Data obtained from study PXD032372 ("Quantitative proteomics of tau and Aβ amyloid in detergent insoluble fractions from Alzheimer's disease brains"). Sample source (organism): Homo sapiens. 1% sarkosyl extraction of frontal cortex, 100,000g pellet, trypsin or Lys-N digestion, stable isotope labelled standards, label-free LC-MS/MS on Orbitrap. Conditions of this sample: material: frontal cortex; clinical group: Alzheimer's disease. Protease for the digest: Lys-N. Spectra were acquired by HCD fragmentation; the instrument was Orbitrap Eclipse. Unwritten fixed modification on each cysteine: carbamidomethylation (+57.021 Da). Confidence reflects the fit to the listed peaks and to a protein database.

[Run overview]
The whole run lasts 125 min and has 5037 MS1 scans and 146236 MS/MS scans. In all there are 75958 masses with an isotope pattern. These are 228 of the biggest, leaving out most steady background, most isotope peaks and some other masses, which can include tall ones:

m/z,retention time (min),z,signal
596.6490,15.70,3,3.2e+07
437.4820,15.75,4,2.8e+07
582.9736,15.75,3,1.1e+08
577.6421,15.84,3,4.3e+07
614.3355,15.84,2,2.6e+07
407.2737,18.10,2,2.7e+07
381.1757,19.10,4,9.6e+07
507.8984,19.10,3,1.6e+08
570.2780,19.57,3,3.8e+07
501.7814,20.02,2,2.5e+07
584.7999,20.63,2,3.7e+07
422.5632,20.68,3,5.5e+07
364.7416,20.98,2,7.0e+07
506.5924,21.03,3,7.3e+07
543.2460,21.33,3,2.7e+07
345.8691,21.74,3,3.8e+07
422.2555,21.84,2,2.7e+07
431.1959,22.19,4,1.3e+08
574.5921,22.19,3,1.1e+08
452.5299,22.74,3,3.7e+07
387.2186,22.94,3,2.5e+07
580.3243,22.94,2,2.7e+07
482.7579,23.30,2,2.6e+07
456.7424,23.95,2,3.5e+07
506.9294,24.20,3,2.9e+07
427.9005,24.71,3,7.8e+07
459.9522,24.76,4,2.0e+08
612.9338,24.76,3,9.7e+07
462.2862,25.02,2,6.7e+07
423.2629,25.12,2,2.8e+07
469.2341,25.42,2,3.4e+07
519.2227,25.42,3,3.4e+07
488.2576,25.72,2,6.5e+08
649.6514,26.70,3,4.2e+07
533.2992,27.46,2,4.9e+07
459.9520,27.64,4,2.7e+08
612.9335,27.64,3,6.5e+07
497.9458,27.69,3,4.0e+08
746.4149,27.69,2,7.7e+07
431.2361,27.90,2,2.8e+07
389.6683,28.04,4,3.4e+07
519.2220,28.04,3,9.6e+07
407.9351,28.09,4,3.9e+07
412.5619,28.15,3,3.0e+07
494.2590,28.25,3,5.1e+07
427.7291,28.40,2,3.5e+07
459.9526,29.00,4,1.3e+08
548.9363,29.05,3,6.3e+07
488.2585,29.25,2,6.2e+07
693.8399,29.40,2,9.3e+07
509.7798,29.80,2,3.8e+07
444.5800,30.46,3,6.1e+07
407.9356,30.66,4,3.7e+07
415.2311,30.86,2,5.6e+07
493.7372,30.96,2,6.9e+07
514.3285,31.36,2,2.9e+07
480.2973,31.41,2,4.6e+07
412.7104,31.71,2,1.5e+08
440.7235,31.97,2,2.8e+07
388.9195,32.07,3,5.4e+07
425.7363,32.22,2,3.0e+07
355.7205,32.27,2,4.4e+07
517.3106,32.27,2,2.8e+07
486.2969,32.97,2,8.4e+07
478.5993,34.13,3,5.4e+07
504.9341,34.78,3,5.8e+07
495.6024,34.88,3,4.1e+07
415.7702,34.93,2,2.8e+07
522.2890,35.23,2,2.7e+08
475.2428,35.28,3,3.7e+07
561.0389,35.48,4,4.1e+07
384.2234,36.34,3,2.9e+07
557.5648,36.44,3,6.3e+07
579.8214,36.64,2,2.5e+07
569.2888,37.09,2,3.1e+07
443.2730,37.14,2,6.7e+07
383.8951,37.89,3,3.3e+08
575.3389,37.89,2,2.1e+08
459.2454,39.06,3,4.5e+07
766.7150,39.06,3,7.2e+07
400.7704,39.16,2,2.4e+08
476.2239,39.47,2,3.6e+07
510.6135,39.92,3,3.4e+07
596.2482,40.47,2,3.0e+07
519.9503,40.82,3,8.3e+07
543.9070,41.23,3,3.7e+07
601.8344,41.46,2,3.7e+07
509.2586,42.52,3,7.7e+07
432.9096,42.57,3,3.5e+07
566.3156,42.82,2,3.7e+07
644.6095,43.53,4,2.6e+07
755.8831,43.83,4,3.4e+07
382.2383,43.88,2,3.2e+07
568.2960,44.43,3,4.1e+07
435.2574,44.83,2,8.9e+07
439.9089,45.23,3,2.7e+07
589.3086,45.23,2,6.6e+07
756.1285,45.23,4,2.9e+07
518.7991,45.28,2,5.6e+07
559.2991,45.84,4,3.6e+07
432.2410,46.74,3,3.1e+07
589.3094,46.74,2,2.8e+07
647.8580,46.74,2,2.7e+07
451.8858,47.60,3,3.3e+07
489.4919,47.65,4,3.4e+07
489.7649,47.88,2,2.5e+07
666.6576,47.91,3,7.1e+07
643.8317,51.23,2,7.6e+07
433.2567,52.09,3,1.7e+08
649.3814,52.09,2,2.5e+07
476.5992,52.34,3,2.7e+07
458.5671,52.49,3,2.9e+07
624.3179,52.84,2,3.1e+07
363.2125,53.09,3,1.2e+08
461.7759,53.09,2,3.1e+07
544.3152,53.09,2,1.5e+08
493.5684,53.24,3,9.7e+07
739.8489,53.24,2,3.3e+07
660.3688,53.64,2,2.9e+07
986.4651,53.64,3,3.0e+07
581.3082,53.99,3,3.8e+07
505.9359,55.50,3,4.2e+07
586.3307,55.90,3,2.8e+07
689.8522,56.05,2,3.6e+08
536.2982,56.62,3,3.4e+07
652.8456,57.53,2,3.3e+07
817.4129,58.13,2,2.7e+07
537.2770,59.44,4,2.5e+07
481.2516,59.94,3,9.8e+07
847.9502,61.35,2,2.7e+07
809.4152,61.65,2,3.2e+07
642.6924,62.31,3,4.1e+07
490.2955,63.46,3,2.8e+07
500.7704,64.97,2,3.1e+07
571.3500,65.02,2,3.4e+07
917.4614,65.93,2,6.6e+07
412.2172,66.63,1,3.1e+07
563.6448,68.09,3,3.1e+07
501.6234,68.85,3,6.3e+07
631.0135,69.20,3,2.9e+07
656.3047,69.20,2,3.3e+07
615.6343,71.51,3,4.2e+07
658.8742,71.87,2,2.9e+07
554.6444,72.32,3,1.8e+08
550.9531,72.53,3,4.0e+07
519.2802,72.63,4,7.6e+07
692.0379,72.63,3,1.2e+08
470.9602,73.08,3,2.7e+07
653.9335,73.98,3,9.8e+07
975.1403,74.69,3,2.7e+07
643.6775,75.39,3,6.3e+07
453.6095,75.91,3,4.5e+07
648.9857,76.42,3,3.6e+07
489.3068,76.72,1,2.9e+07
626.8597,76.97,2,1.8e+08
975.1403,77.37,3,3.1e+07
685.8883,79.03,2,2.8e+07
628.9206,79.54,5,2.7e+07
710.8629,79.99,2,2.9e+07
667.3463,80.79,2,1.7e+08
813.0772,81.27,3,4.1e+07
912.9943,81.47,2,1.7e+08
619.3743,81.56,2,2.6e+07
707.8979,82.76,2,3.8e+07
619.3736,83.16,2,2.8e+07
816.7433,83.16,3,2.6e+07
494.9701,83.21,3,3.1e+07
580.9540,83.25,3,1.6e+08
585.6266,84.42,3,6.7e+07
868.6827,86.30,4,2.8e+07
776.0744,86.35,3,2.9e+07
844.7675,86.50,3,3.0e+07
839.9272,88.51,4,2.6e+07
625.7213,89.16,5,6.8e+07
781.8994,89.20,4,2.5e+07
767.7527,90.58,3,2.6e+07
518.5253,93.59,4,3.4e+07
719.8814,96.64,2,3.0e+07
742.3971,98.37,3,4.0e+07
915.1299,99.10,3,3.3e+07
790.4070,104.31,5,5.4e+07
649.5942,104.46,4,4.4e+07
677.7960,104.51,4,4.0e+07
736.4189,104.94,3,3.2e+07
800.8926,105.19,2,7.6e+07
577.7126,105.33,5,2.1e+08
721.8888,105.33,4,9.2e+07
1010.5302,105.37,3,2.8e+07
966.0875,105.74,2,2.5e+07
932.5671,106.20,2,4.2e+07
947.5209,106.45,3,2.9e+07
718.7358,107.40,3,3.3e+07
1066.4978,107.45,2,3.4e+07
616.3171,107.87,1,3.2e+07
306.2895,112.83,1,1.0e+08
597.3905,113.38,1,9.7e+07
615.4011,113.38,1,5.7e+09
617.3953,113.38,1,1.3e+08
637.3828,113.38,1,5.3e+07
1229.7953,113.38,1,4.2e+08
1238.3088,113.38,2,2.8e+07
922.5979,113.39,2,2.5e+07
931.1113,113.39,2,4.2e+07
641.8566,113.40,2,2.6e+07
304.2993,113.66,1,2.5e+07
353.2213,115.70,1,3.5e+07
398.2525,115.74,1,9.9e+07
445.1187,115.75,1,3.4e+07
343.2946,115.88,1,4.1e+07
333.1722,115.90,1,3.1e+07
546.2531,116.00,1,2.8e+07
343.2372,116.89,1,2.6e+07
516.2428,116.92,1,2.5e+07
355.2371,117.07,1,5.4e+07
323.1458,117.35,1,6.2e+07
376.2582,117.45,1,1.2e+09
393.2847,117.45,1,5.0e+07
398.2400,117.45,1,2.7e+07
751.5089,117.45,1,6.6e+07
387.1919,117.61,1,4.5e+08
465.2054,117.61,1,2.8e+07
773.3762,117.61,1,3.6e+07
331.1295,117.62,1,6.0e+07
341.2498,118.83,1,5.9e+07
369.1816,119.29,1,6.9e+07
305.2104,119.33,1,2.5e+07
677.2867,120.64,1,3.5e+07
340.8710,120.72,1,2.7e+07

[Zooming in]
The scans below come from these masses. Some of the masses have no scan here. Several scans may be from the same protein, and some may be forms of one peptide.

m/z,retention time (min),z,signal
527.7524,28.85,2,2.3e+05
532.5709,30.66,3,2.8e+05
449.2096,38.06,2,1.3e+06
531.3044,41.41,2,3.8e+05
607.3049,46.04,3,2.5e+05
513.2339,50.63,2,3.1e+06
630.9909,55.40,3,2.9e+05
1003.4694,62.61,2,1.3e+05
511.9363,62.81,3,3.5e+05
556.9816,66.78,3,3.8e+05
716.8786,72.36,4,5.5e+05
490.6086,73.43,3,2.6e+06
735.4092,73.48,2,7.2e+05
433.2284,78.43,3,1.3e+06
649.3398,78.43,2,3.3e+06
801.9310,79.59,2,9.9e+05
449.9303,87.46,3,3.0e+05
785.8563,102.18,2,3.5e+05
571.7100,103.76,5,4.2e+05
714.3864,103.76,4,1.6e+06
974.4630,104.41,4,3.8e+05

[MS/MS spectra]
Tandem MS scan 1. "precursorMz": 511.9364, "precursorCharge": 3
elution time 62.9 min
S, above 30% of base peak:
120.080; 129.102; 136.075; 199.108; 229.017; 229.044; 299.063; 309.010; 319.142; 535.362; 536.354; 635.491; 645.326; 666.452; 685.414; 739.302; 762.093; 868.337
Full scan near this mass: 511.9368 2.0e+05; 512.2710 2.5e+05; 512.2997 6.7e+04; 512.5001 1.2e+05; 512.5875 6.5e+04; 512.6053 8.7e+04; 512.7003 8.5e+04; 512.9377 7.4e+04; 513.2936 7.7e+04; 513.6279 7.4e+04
Candidate: KIIPTLEEYQHY, probability 90%
Protein: a variant or close relative of Heterogeneous nuclear ribonucleoprotein K (HNRNPK, P61978)
Annotated peaks:
136.075: imm(Y)
319.142: y2+
535.362: b5-H2O+
536.354: b5-NH3+
666.452: b6+
739.302: y5+
868.337: y6+

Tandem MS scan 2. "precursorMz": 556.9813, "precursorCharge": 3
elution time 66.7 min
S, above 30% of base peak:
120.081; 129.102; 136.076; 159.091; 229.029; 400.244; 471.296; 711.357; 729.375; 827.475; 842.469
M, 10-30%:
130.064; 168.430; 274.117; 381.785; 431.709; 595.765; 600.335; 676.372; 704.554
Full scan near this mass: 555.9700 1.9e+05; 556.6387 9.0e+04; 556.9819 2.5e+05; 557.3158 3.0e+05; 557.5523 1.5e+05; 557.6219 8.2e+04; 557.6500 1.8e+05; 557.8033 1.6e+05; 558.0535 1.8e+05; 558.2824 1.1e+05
Candidate: KKSPLSWIEEKGPGL, probability 90%
Protein: Biliverdin reductase A (BLVRA, P53004)
Annotated peaks:
129.102: b2++
159.091: imm(W)
274.117: int. SW
471.296: y5+
600.335: y6+
711.357: y7-H2O+
729.375: y7+
827.475: b7+
842.469: y8+

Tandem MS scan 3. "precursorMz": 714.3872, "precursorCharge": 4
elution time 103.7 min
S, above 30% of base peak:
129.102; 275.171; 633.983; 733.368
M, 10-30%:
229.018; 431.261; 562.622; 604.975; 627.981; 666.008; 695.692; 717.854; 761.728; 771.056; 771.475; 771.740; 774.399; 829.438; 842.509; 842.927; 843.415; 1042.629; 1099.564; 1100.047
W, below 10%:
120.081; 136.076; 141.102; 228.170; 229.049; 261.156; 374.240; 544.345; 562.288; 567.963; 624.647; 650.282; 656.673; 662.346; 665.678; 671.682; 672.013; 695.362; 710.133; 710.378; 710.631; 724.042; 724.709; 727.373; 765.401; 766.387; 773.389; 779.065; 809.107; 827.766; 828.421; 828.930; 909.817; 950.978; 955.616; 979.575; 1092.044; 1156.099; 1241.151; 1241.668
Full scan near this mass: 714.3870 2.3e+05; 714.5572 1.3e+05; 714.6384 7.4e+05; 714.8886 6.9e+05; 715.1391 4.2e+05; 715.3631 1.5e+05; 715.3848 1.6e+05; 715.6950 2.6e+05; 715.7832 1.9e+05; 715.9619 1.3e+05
Candidate: KGSDFDCELRLLIHQSLAGGIIGVKGA, probability 99%
Protein: Heterogeneous nuclear ribonucleoprotein K (HNRNPK, P61978)
Annotated peaks:
120.081: imm(F)
228.170: int. VK
275.171: y3+
374.240: y4+
431.261: y5+
544.345: y6+
562.288: b14+++
562.622: b14+++ iso1
604.975: b15+++
633.983: b16+++
650.282: b6+
671.682: b17+++
672.013: b17+++ iso1
695.362: b18+++
695.692: b18+++ iso1
710.133: parent-NH3++++
710.378: parent-NH3++++ iso1
710.631: parent-NH3++++ iso2
717.854: b12++
733.368: b20+++
765.401: b13-H2O++
771.056: b21+++
771.475: y9+
774.399: b13++
827.766: b23+++
842.509: y10+
842.927: b14++
1042.629: y12+
1099.564: b20++
1156.099: b21++
1241.151: b23++

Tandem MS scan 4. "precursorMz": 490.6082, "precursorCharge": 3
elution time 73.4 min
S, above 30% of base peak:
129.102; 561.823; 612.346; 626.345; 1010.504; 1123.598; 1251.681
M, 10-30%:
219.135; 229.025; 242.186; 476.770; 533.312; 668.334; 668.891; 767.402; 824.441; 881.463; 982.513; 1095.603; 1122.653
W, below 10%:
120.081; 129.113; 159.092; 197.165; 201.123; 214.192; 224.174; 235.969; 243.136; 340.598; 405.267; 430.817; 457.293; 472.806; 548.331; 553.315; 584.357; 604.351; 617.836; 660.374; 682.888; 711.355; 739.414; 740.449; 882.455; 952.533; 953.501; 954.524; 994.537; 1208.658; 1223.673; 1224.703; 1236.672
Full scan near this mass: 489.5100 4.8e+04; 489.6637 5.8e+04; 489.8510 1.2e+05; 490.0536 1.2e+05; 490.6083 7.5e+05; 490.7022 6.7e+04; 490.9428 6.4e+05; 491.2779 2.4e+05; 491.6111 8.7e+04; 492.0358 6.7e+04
Candidate: KLGWVRPDLGELS, probability 99%
Protein: NADH dehydrogenase [ubiquinone] 1 alpha subcomplex subunit 8 (NDUFA8, P51970)
Annotated peaks:
129.113: imm(R)
159.092: imm(W)
201.123: y2-H2O+
214.192: a2+
219.135: y2+
224.174: b2-H2O+
242.186: b2+
476.770: b8++
533.312: b9++
553.315: b10-NH3++
561.823: b10++
584.357: b5+
617.836: b11-NH3++
626.345: b11++
682.888: b12++
740.449: b6+
952.533: b8+
1122.653: b10+
1251.681: b11+

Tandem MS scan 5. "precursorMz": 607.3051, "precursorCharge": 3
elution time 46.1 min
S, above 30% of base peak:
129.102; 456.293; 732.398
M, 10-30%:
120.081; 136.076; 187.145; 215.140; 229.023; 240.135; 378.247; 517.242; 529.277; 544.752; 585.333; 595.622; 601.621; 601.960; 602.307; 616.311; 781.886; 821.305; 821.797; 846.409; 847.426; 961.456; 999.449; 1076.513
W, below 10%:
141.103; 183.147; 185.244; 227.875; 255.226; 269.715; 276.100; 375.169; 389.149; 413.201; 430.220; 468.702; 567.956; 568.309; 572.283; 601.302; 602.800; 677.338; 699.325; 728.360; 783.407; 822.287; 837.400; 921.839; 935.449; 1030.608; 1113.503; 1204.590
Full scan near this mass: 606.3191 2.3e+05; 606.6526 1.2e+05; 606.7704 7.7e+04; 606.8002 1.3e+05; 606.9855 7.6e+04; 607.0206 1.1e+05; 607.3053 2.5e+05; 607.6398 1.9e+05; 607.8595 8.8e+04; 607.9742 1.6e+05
Candidate: KECVVKDNDFEPRAL, probability 99%
Protein: Neuroendocrine convertase 1 (PCSK1, P29120)
Annotated peaks:
120.081: imm(F)
240.135: b2-H2O+
389.149: int. ECV
430.220: b7++
456.293: y4+
517.242: b4+
544.752: b9++
568.309: y5-NH3+
585.333: y5+
601.302: parent-H2O+++
601.621: parent-NH3+++
602.800: y10++
616.311: b5+
732.398: y6+
781.886: y13++
837.400: y14-H2O++
846.409: y14++
847.426: y7+
961.456: y8+
1076.513: y9+
1204.590: y10+

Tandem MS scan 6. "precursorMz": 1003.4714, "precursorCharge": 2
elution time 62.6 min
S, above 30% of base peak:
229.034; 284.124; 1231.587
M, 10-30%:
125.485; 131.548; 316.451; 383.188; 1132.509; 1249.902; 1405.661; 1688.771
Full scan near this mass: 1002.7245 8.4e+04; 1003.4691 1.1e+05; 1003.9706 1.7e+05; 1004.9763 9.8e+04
Candidate: KEFQDAGEQVVSSPADVAE, probability 60%
Protein: 3-hydroxyisobutyrate dehydrogenase, mitochondrial (HIBADH, P31937), if the peptide is right
Annotated peaks:
284.124: int. PAD
1132.509: b10+
1231.587: b11+
1405.661: b13+
1688.771: b16+

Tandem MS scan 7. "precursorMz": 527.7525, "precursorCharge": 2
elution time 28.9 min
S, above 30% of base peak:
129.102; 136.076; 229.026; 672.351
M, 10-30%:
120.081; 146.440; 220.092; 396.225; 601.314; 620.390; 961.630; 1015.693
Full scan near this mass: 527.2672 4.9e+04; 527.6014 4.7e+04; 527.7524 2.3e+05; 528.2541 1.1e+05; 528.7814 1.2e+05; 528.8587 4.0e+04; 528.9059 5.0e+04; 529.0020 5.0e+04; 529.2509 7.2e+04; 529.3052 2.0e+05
Candidate: KCGVGVAYNS, probability 90%
Protein: Neuroendocrine convertase 1 (PCSK1, P29120)
Annotated peaks:
136.076: imm(Y)
220.092: y2+
601.314: b6+
672.351: b7+

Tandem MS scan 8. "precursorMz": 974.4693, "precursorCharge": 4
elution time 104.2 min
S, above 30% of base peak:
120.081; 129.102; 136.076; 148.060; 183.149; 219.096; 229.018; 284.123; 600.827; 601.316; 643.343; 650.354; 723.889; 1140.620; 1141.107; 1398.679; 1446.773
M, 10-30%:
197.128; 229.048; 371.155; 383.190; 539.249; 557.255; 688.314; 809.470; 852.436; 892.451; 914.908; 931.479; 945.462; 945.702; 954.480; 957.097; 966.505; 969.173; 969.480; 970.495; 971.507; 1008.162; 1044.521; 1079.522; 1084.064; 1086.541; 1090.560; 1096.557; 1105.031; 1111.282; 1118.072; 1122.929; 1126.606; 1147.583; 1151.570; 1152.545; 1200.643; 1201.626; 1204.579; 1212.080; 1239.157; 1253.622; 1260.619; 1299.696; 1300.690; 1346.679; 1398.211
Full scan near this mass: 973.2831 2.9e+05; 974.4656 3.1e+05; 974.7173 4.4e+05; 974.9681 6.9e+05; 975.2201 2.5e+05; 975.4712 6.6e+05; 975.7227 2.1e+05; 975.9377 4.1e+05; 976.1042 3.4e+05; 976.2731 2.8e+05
Candidate: KHGYPLIIYDVFPDACKEFQDAGEQVVSSPADVAE, probability 90%
Protein: 3-hydroxyisobutyrate dehydrogenase, mitochondrial (HIBADH, P31937)
Annotated peaks:
120.081: imm(F)
136.076: imm(Y)
148.060: y1+
219.096: y2+
284.123: int. PDA
371.155: int. SPAD
383.190: int. PADV
600.827: b10++
650.354: b11++
688.314: y7+
723.889: b12++
809.470: b7+
945.462: b16++
1147.583: b19++
1200.643: b10+
1260.619: b21-NH3++
1299.696: b11+
1300.690: b11+ iso1
1446.773: b12+

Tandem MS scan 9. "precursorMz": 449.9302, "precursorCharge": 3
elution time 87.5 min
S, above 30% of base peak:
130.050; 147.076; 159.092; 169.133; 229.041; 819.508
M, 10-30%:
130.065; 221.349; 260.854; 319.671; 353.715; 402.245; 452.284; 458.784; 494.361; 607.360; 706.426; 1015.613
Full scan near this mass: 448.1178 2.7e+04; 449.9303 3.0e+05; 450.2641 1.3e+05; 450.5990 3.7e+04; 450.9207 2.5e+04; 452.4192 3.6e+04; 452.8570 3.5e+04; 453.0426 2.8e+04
Candidate: KLDLHVIPVWQ, probability 99%
Protein: Neuroendocrine convertase 1 (PCSK1, P29120)
Annotated peaks:
130.050: y1-NH3+
147.076: y1+
159.092: imm(W)
353.715: b6++
452.284: b4-H2O+
458.784: b8++
607.360: b5+
706.426: b6+
819.508: b7+

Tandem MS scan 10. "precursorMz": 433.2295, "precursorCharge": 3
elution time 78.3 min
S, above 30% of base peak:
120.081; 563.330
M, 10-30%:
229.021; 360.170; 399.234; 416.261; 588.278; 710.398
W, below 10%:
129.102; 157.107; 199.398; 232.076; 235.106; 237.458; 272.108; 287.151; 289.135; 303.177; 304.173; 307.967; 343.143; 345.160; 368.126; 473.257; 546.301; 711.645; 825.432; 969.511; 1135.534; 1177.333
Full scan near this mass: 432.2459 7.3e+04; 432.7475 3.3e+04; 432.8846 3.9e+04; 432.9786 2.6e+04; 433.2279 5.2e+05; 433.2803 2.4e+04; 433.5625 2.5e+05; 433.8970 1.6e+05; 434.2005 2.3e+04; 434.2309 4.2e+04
Candidate: KCALDFFRQI, probability 99%
Protein: NADH dehydrogenase [ubiquinone] 1 alpha subcomplex subunit 8 (NDUFA8, P51970)
Annotated peaks:
120.081: imm(F)
232.076: int. CA
272.108: b2-NH3+
289.135: b2+
343.143: b3-NH3+
345.160: int. CAL
360.170: b3+
399.234: y3-NH3+
416.261: y3+
473.257: b4+
546.301: y4-NH3+
563.330: y4+
588.278: b5+
710.398: y5+
825.432: y6+

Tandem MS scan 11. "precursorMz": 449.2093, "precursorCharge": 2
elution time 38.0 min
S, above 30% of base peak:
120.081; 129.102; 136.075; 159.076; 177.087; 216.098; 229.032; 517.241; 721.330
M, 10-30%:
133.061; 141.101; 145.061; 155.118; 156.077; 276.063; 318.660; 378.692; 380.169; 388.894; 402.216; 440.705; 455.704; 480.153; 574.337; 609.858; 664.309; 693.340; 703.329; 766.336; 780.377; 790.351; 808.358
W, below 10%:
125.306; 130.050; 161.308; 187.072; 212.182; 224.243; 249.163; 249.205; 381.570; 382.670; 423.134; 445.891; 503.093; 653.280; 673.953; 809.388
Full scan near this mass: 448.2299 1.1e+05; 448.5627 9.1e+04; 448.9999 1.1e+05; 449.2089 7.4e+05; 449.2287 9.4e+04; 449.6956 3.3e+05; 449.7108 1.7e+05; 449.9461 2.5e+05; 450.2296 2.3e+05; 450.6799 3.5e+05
Candidate: KLCDFGSA, probability 98%
Protein: Glycogen synthase kinase-3 beta (GSK3B, P49841) (or a close relative)
Annotated peaks:
120.081: imm(F)
145.061: int. GS
159.076: y2-H2O+
177.087: y2+
216.098: y3-H2O+
276.063: int. CD
402.216: b3+
423.134: int. CDF
480.153: int. CDFG
517.241: b4+
664.309: b5+
693.340: a6+
721.330: b6+
790.351: b7-H2O+
808.358: b7+

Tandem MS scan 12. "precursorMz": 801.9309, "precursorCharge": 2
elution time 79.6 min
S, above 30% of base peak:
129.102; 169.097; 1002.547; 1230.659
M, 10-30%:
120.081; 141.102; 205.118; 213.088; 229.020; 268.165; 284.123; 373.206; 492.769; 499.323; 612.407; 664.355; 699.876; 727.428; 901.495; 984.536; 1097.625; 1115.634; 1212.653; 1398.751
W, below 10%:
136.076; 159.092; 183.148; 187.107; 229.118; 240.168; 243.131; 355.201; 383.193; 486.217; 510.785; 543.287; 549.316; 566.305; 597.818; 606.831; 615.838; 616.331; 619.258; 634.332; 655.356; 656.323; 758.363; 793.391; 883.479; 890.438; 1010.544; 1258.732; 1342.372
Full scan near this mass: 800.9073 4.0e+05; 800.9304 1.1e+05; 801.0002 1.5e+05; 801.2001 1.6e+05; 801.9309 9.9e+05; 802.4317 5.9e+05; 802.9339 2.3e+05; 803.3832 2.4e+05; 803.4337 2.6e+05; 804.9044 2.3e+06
Candidate: KGSLLIDSSTIDPAVS, probability 99%
Protein: 3-hydroxyisobutyrate dehydrogenase, mitochondrial (HIBADH, P31937)
Annotated peaks:
169.097: b2-NH3+
187.107: y2-H2O+
205.118: y2+
213.088: int. DP
229.118: int. ID
268.165: int. PAV
284.123: int. DPA
355.201: y4-H2O+
373.206: y4+
383.193: int. DPAV
492.769: b10-H2O++
499.323: b5+
549.316: b11-H2O++
606.831: b12-H2O++
612.407: b6+
615.838: b12++
655.356: b13-H2O++
664.355: b13++
699.876: b14++
727.428: b7+
883.479: b9-H2O+
901.495: b9+
984.536: b10-H2O+
1002.547: b10+
1097.625: b11-H2O+
1115.634: b11+
1212.653: b12-H2O+
1230.659: b12+
1398.751: b14+

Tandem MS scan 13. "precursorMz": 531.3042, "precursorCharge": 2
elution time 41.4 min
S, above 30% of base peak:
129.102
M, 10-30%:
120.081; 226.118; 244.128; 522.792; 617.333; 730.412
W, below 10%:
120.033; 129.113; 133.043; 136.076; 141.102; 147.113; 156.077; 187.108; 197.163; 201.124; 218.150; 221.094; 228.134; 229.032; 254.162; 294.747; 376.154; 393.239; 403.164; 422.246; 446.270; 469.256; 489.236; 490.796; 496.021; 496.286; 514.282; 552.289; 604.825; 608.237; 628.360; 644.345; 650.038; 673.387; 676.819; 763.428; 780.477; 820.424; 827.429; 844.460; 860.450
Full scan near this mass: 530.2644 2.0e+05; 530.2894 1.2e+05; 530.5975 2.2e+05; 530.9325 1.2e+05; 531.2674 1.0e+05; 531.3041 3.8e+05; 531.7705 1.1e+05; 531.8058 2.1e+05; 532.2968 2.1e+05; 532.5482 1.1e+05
Candidate: KLM[+15.9949]LDLNKA, probability 99%
Protein: Trifunctional enzyme subunit beta, mitochondrial (HADHB, P55084)
Annotated peaks:
201.124: y2-NH3+
218.150: y2+
522.792: parent-NH3++
617.333: b5+
673.387: y6+
730.412: b6+
820.424: y7+
827.429: b7-NH3+
844.460: b7+

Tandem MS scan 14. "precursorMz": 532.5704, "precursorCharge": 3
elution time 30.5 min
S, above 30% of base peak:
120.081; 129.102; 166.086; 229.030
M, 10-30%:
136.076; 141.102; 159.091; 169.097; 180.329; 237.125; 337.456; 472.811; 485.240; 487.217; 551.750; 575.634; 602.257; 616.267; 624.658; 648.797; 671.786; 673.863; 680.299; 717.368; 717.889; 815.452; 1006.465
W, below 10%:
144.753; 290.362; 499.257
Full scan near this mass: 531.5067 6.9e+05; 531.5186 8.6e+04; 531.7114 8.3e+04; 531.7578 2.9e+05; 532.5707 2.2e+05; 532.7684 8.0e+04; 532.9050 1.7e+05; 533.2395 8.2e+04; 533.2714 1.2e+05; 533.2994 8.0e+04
Candidate: KRPAEDM[+15.9949]EEEQAF, probability 90%
Protein: Heterogeneous nuclear ribonucleoprotein K (HNRNPK, P61978)
Annotated peaks:
120.081: imm(F)
166.086: y1+
237.125: y2+
487.217: b8++
551.750: b9++
616.267: b10++
671.786: b11-NH3++
680.299: b11++

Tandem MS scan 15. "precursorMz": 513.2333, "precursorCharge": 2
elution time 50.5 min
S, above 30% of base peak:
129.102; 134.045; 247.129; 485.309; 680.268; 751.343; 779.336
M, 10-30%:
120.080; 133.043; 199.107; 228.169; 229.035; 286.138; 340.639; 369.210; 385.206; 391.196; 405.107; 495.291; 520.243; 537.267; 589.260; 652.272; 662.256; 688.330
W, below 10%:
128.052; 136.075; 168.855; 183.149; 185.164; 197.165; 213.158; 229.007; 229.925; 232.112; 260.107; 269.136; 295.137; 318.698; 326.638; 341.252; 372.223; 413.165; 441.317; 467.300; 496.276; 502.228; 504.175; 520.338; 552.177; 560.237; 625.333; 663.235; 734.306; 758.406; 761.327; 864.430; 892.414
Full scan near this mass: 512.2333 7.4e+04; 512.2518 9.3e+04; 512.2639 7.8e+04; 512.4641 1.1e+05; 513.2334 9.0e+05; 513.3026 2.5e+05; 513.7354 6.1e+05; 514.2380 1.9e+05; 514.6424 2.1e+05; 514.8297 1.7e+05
Candidate: KFDECVLD, probability 99%
Protein: NADH dehydrogenase [ubiquinone] 1 alpha subcomplex subunit 8 (NDUFA8, P51970)
Annotated peaks:
120.080: imm(F)
133.043: imm(C(cam))
134.045: y1+
247.129: y2+
340.639: b5++
391.196: b3+
405.107: int. DEC
502.228: b4-H2O+
504.175: int. DECV
520.243: b4+
552.177: int. FDEC
652.272: a5+
662.256: b5-H2O+
663.235: b5-NH3+
680.268: b5+
751.343: a6+
761.327: b6-H2O+
779.336: b6+
864.430: a7+
892.414: b7+

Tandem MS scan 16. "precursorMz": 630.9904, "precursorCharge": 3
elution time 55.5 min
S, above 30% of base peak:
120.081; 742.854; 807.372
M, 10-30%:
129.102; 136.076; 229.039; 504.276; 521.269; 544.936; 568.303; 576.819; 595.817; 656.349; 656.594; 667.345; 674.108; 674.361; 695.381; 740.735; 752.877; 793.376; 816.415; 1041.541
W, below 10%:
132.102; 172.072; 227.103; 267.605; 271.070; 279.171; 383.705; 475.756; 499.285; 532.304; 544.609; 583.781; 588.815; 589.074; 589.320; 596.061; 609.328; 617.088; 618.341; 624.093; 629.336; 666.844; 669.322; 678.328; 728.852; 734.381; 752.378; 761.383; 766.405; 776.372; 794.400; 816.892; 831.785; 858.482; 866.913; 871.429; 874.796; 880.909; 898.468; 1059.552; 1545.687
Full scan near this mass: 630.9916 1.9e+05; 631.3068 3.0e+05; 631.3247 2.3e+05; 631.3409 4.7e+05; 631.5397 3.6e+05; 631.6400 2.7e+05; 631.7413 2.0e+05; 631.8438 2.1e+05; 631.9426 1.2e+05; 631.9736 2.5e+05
Candidate: unknown

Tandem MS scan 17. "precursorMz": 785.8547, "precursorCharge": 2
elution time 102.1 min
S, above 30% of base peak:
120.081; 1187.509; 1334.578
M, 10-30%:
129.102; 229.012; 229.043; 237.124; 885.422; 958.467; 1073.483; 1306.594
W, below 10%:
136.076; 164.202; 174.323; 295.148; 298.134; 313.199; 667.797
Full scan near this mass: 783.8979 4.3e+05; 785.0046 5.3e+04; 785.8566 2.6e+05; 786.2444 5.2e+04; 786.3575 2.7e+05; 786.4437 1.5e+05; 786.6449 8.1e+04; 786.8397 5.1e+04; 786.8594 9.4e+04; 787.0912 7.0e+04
Candidate: [+42.0106]-AETEERSLDNFFA, probability 90%
Protein: Protein CDV3 homolog (CDV3, Q9UKY7)
Annotated peaks:
120.081: imm(F)
237.124: y2+
295.148: int. FF
667.797: b11++
958.467: b8+
1073.483: b9+
1187.509: b10+
1306.594: a11+
1334.578: b11+

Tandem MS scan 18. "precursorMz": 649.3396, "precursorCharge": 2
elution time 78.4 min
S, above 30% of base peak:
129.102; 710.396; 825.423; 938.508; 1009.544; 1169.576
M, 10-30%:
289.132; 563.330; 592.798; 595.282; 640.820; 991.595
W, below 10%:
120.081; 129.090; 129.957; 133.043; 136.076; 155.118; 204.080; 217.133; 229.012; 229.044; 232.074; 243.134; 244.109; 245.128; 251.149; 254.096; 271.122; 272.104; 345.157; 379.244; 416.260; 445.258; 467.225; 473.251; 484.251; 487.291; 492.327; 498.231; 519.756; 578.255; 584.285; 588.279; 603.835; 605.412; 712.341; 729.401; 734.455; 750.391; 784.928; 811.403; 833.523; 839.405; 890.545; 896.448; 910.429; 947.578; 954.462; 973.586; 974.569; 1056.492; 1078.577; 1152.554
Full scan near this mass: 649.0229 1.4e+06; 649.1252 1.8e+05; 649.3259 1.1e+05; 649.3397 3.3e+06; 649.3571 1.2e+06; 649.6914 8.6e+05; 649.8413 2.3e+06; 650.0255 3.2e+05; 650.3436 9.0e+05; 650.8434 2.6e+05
Same neutral mass as scan 10, in a different charge state and at about the same time. The peaks in common include that scan's b2+, b4+, b5+, y3+, y4+, y5+ and y6+.
Candidate: KCALDFFRQI, probability 99%
Protein: NADH dehydrogenase [ubiquinone] 1 alpha subcomplex subunit 8 (NDUFA8, P51970)
Annotated peaks:
120.081: imm(F)
133.043: imm(C(cam))
204.080: int. CA-CO
232.074: int. CA
243.134: y2-NH3+
271.122: b2-H2O+
272.104: b2-NH3+
289.132: b2+
345.157: int. CAL
416.260: y3+
445.258: a4+
473.251: b4+
563.330: y4+
588.279: b5+
640.820: parent-NH3++
710.396: y5+
825.423: y6+
938.508: y7+
1009.544: y8+
1152.554: y9-NH3+
1169.576: y9+
Likely also present: KLHIIEVGTPPTGNQPFP [z=3] - b3+ 379.244, b4+ 492.327, b5+ 605.412, b6+ 734.455, b7+ 833.523, b8+ 890.545, y9+ 954.462, b9+ 991.595

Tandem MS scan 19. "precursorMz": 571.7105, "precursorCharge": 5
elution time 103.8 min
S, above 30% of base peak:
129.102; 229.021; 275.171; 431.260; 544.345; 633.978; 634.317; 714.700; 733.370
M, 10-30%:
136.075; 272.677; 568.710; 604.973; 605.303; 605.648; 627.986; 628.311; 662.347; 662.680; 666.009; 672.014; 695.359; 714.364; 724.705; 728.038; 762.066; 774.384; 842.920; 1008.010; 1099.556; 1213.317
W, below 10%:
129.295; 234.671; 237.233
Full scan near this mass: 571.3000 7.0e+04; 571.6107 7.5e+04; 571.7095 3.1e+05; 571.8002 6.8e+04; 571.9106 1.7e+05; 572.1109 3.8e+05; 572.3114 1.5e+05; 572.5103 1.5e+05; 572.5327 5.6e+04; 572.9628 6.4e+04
The same neutral mass as scan 3, in a different charge state and at about the same time. The peaks in common include scan 3's b15+++, b16+++, b18+++, b20++, b20+++, y3+, y5+ and y6+.
Candidate: KGSDFDCELRLLIHQSLAGGIIGVKGA, probability 90%
Protein: Heterogeneous nuclear ribonucleoprotein K (HNRNPK, P61978)
Annotated peaks:
272.677: y6++
275.171: y3+
431.260: y5+
544.345: y6+
604.973: b15+++
605.303: b15+++ iso1
633.978: b16+++
634.317: b16+++ iso1
695.359: b18+++
714.364: b19+++
714.700: b19+++ iso1
733.370: b20+++
842.920: b14++
1099.556: b20++

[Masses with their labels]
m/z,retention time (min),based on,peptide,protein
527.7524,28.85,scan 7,KCGVGVAYNS,PCSK1
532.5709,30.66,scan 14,KRPAEDM[+15.9949]EEEQAF,HNRNPK
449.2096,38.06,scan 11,KLCDFGSA,GSK3B (or a close relative)
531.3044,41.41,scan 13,KLM[+15.9949]LDLNKA,HADHB
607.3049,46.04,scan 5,KECVVKDNDFEPRAL,PCSK1
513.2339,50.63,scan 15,KFDECVLD,NDUFA8
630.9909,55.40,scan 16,unknown,-
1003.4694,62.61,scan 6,KEFQDAGEQVVSSPADVAE (uncertain),"HIBADH, if the peptide is right"
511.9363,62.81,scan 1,KIIPTLEEYQHY,a variant or close relative of HNRNPK
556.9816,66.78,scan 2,KKSPLSWIEEKGPGL,BLVRA
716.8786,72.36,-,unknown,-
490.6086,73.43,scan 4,KLGWVRPDLGELS,NDUFA8
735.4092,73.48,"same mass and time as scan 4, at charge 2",KLGWVRPDLGELS,NDUFA8
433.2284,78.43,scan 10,KCALDFFRQI,NDUFA8
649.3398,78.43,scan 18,KCALDFFRQI,NDUFA8
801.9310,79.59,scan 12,KGSLLIDSSTIDPAVS,HIBADH
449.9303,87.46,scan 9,KLDLHVIPVWQ,PCSK1
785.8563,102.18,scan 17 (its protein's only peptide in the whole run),[+42.0106]-AETEERSLDNFFA,CDV3 (rests on one peptide)
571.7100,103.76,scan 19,KGSDFDCELRLLIHQSLAGGIIGVKGA,HNRNPK
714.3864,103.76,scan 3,KGSDFDCELRLLIHQSLAGGIIGVKGA,HNRNPK
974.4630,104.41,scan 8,KHGYPLIIYDVFPDACKEFQDAGEQVVSSPADVAE,HIBADH

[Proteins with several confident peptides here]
- Scans 1, 3, 14 and 19: 3 peptides of Heterogeneous nuclear ribonucleoprotein K (HNRNPK, P61978) or of its close relatives.
- Scans 4, 10, 15 and 18: 3 peptides of NADH dehydrogenase [ubiquinone] 1 alpha subcomplex subunit 8 (NDUFA8, P51970). These scans cover residues 65-74 and 106-126 of its 172 residues.
- Scans 5, 7 and 9: 3 peptides of Neuroendocrine convertase 1 (PCSK1, P29120). These scans cover residues 143-153, 224-233 and 465-479 of its 753 residues.
- Scans 8 and 12: 2 peptides of 3-hydroxyisobutyrate dehydrogenase, mitochondrial (HIBADH, P31937). These scans cover residues 60-94 and 125-140 of its 336 residues. Scan 6 may belong here too.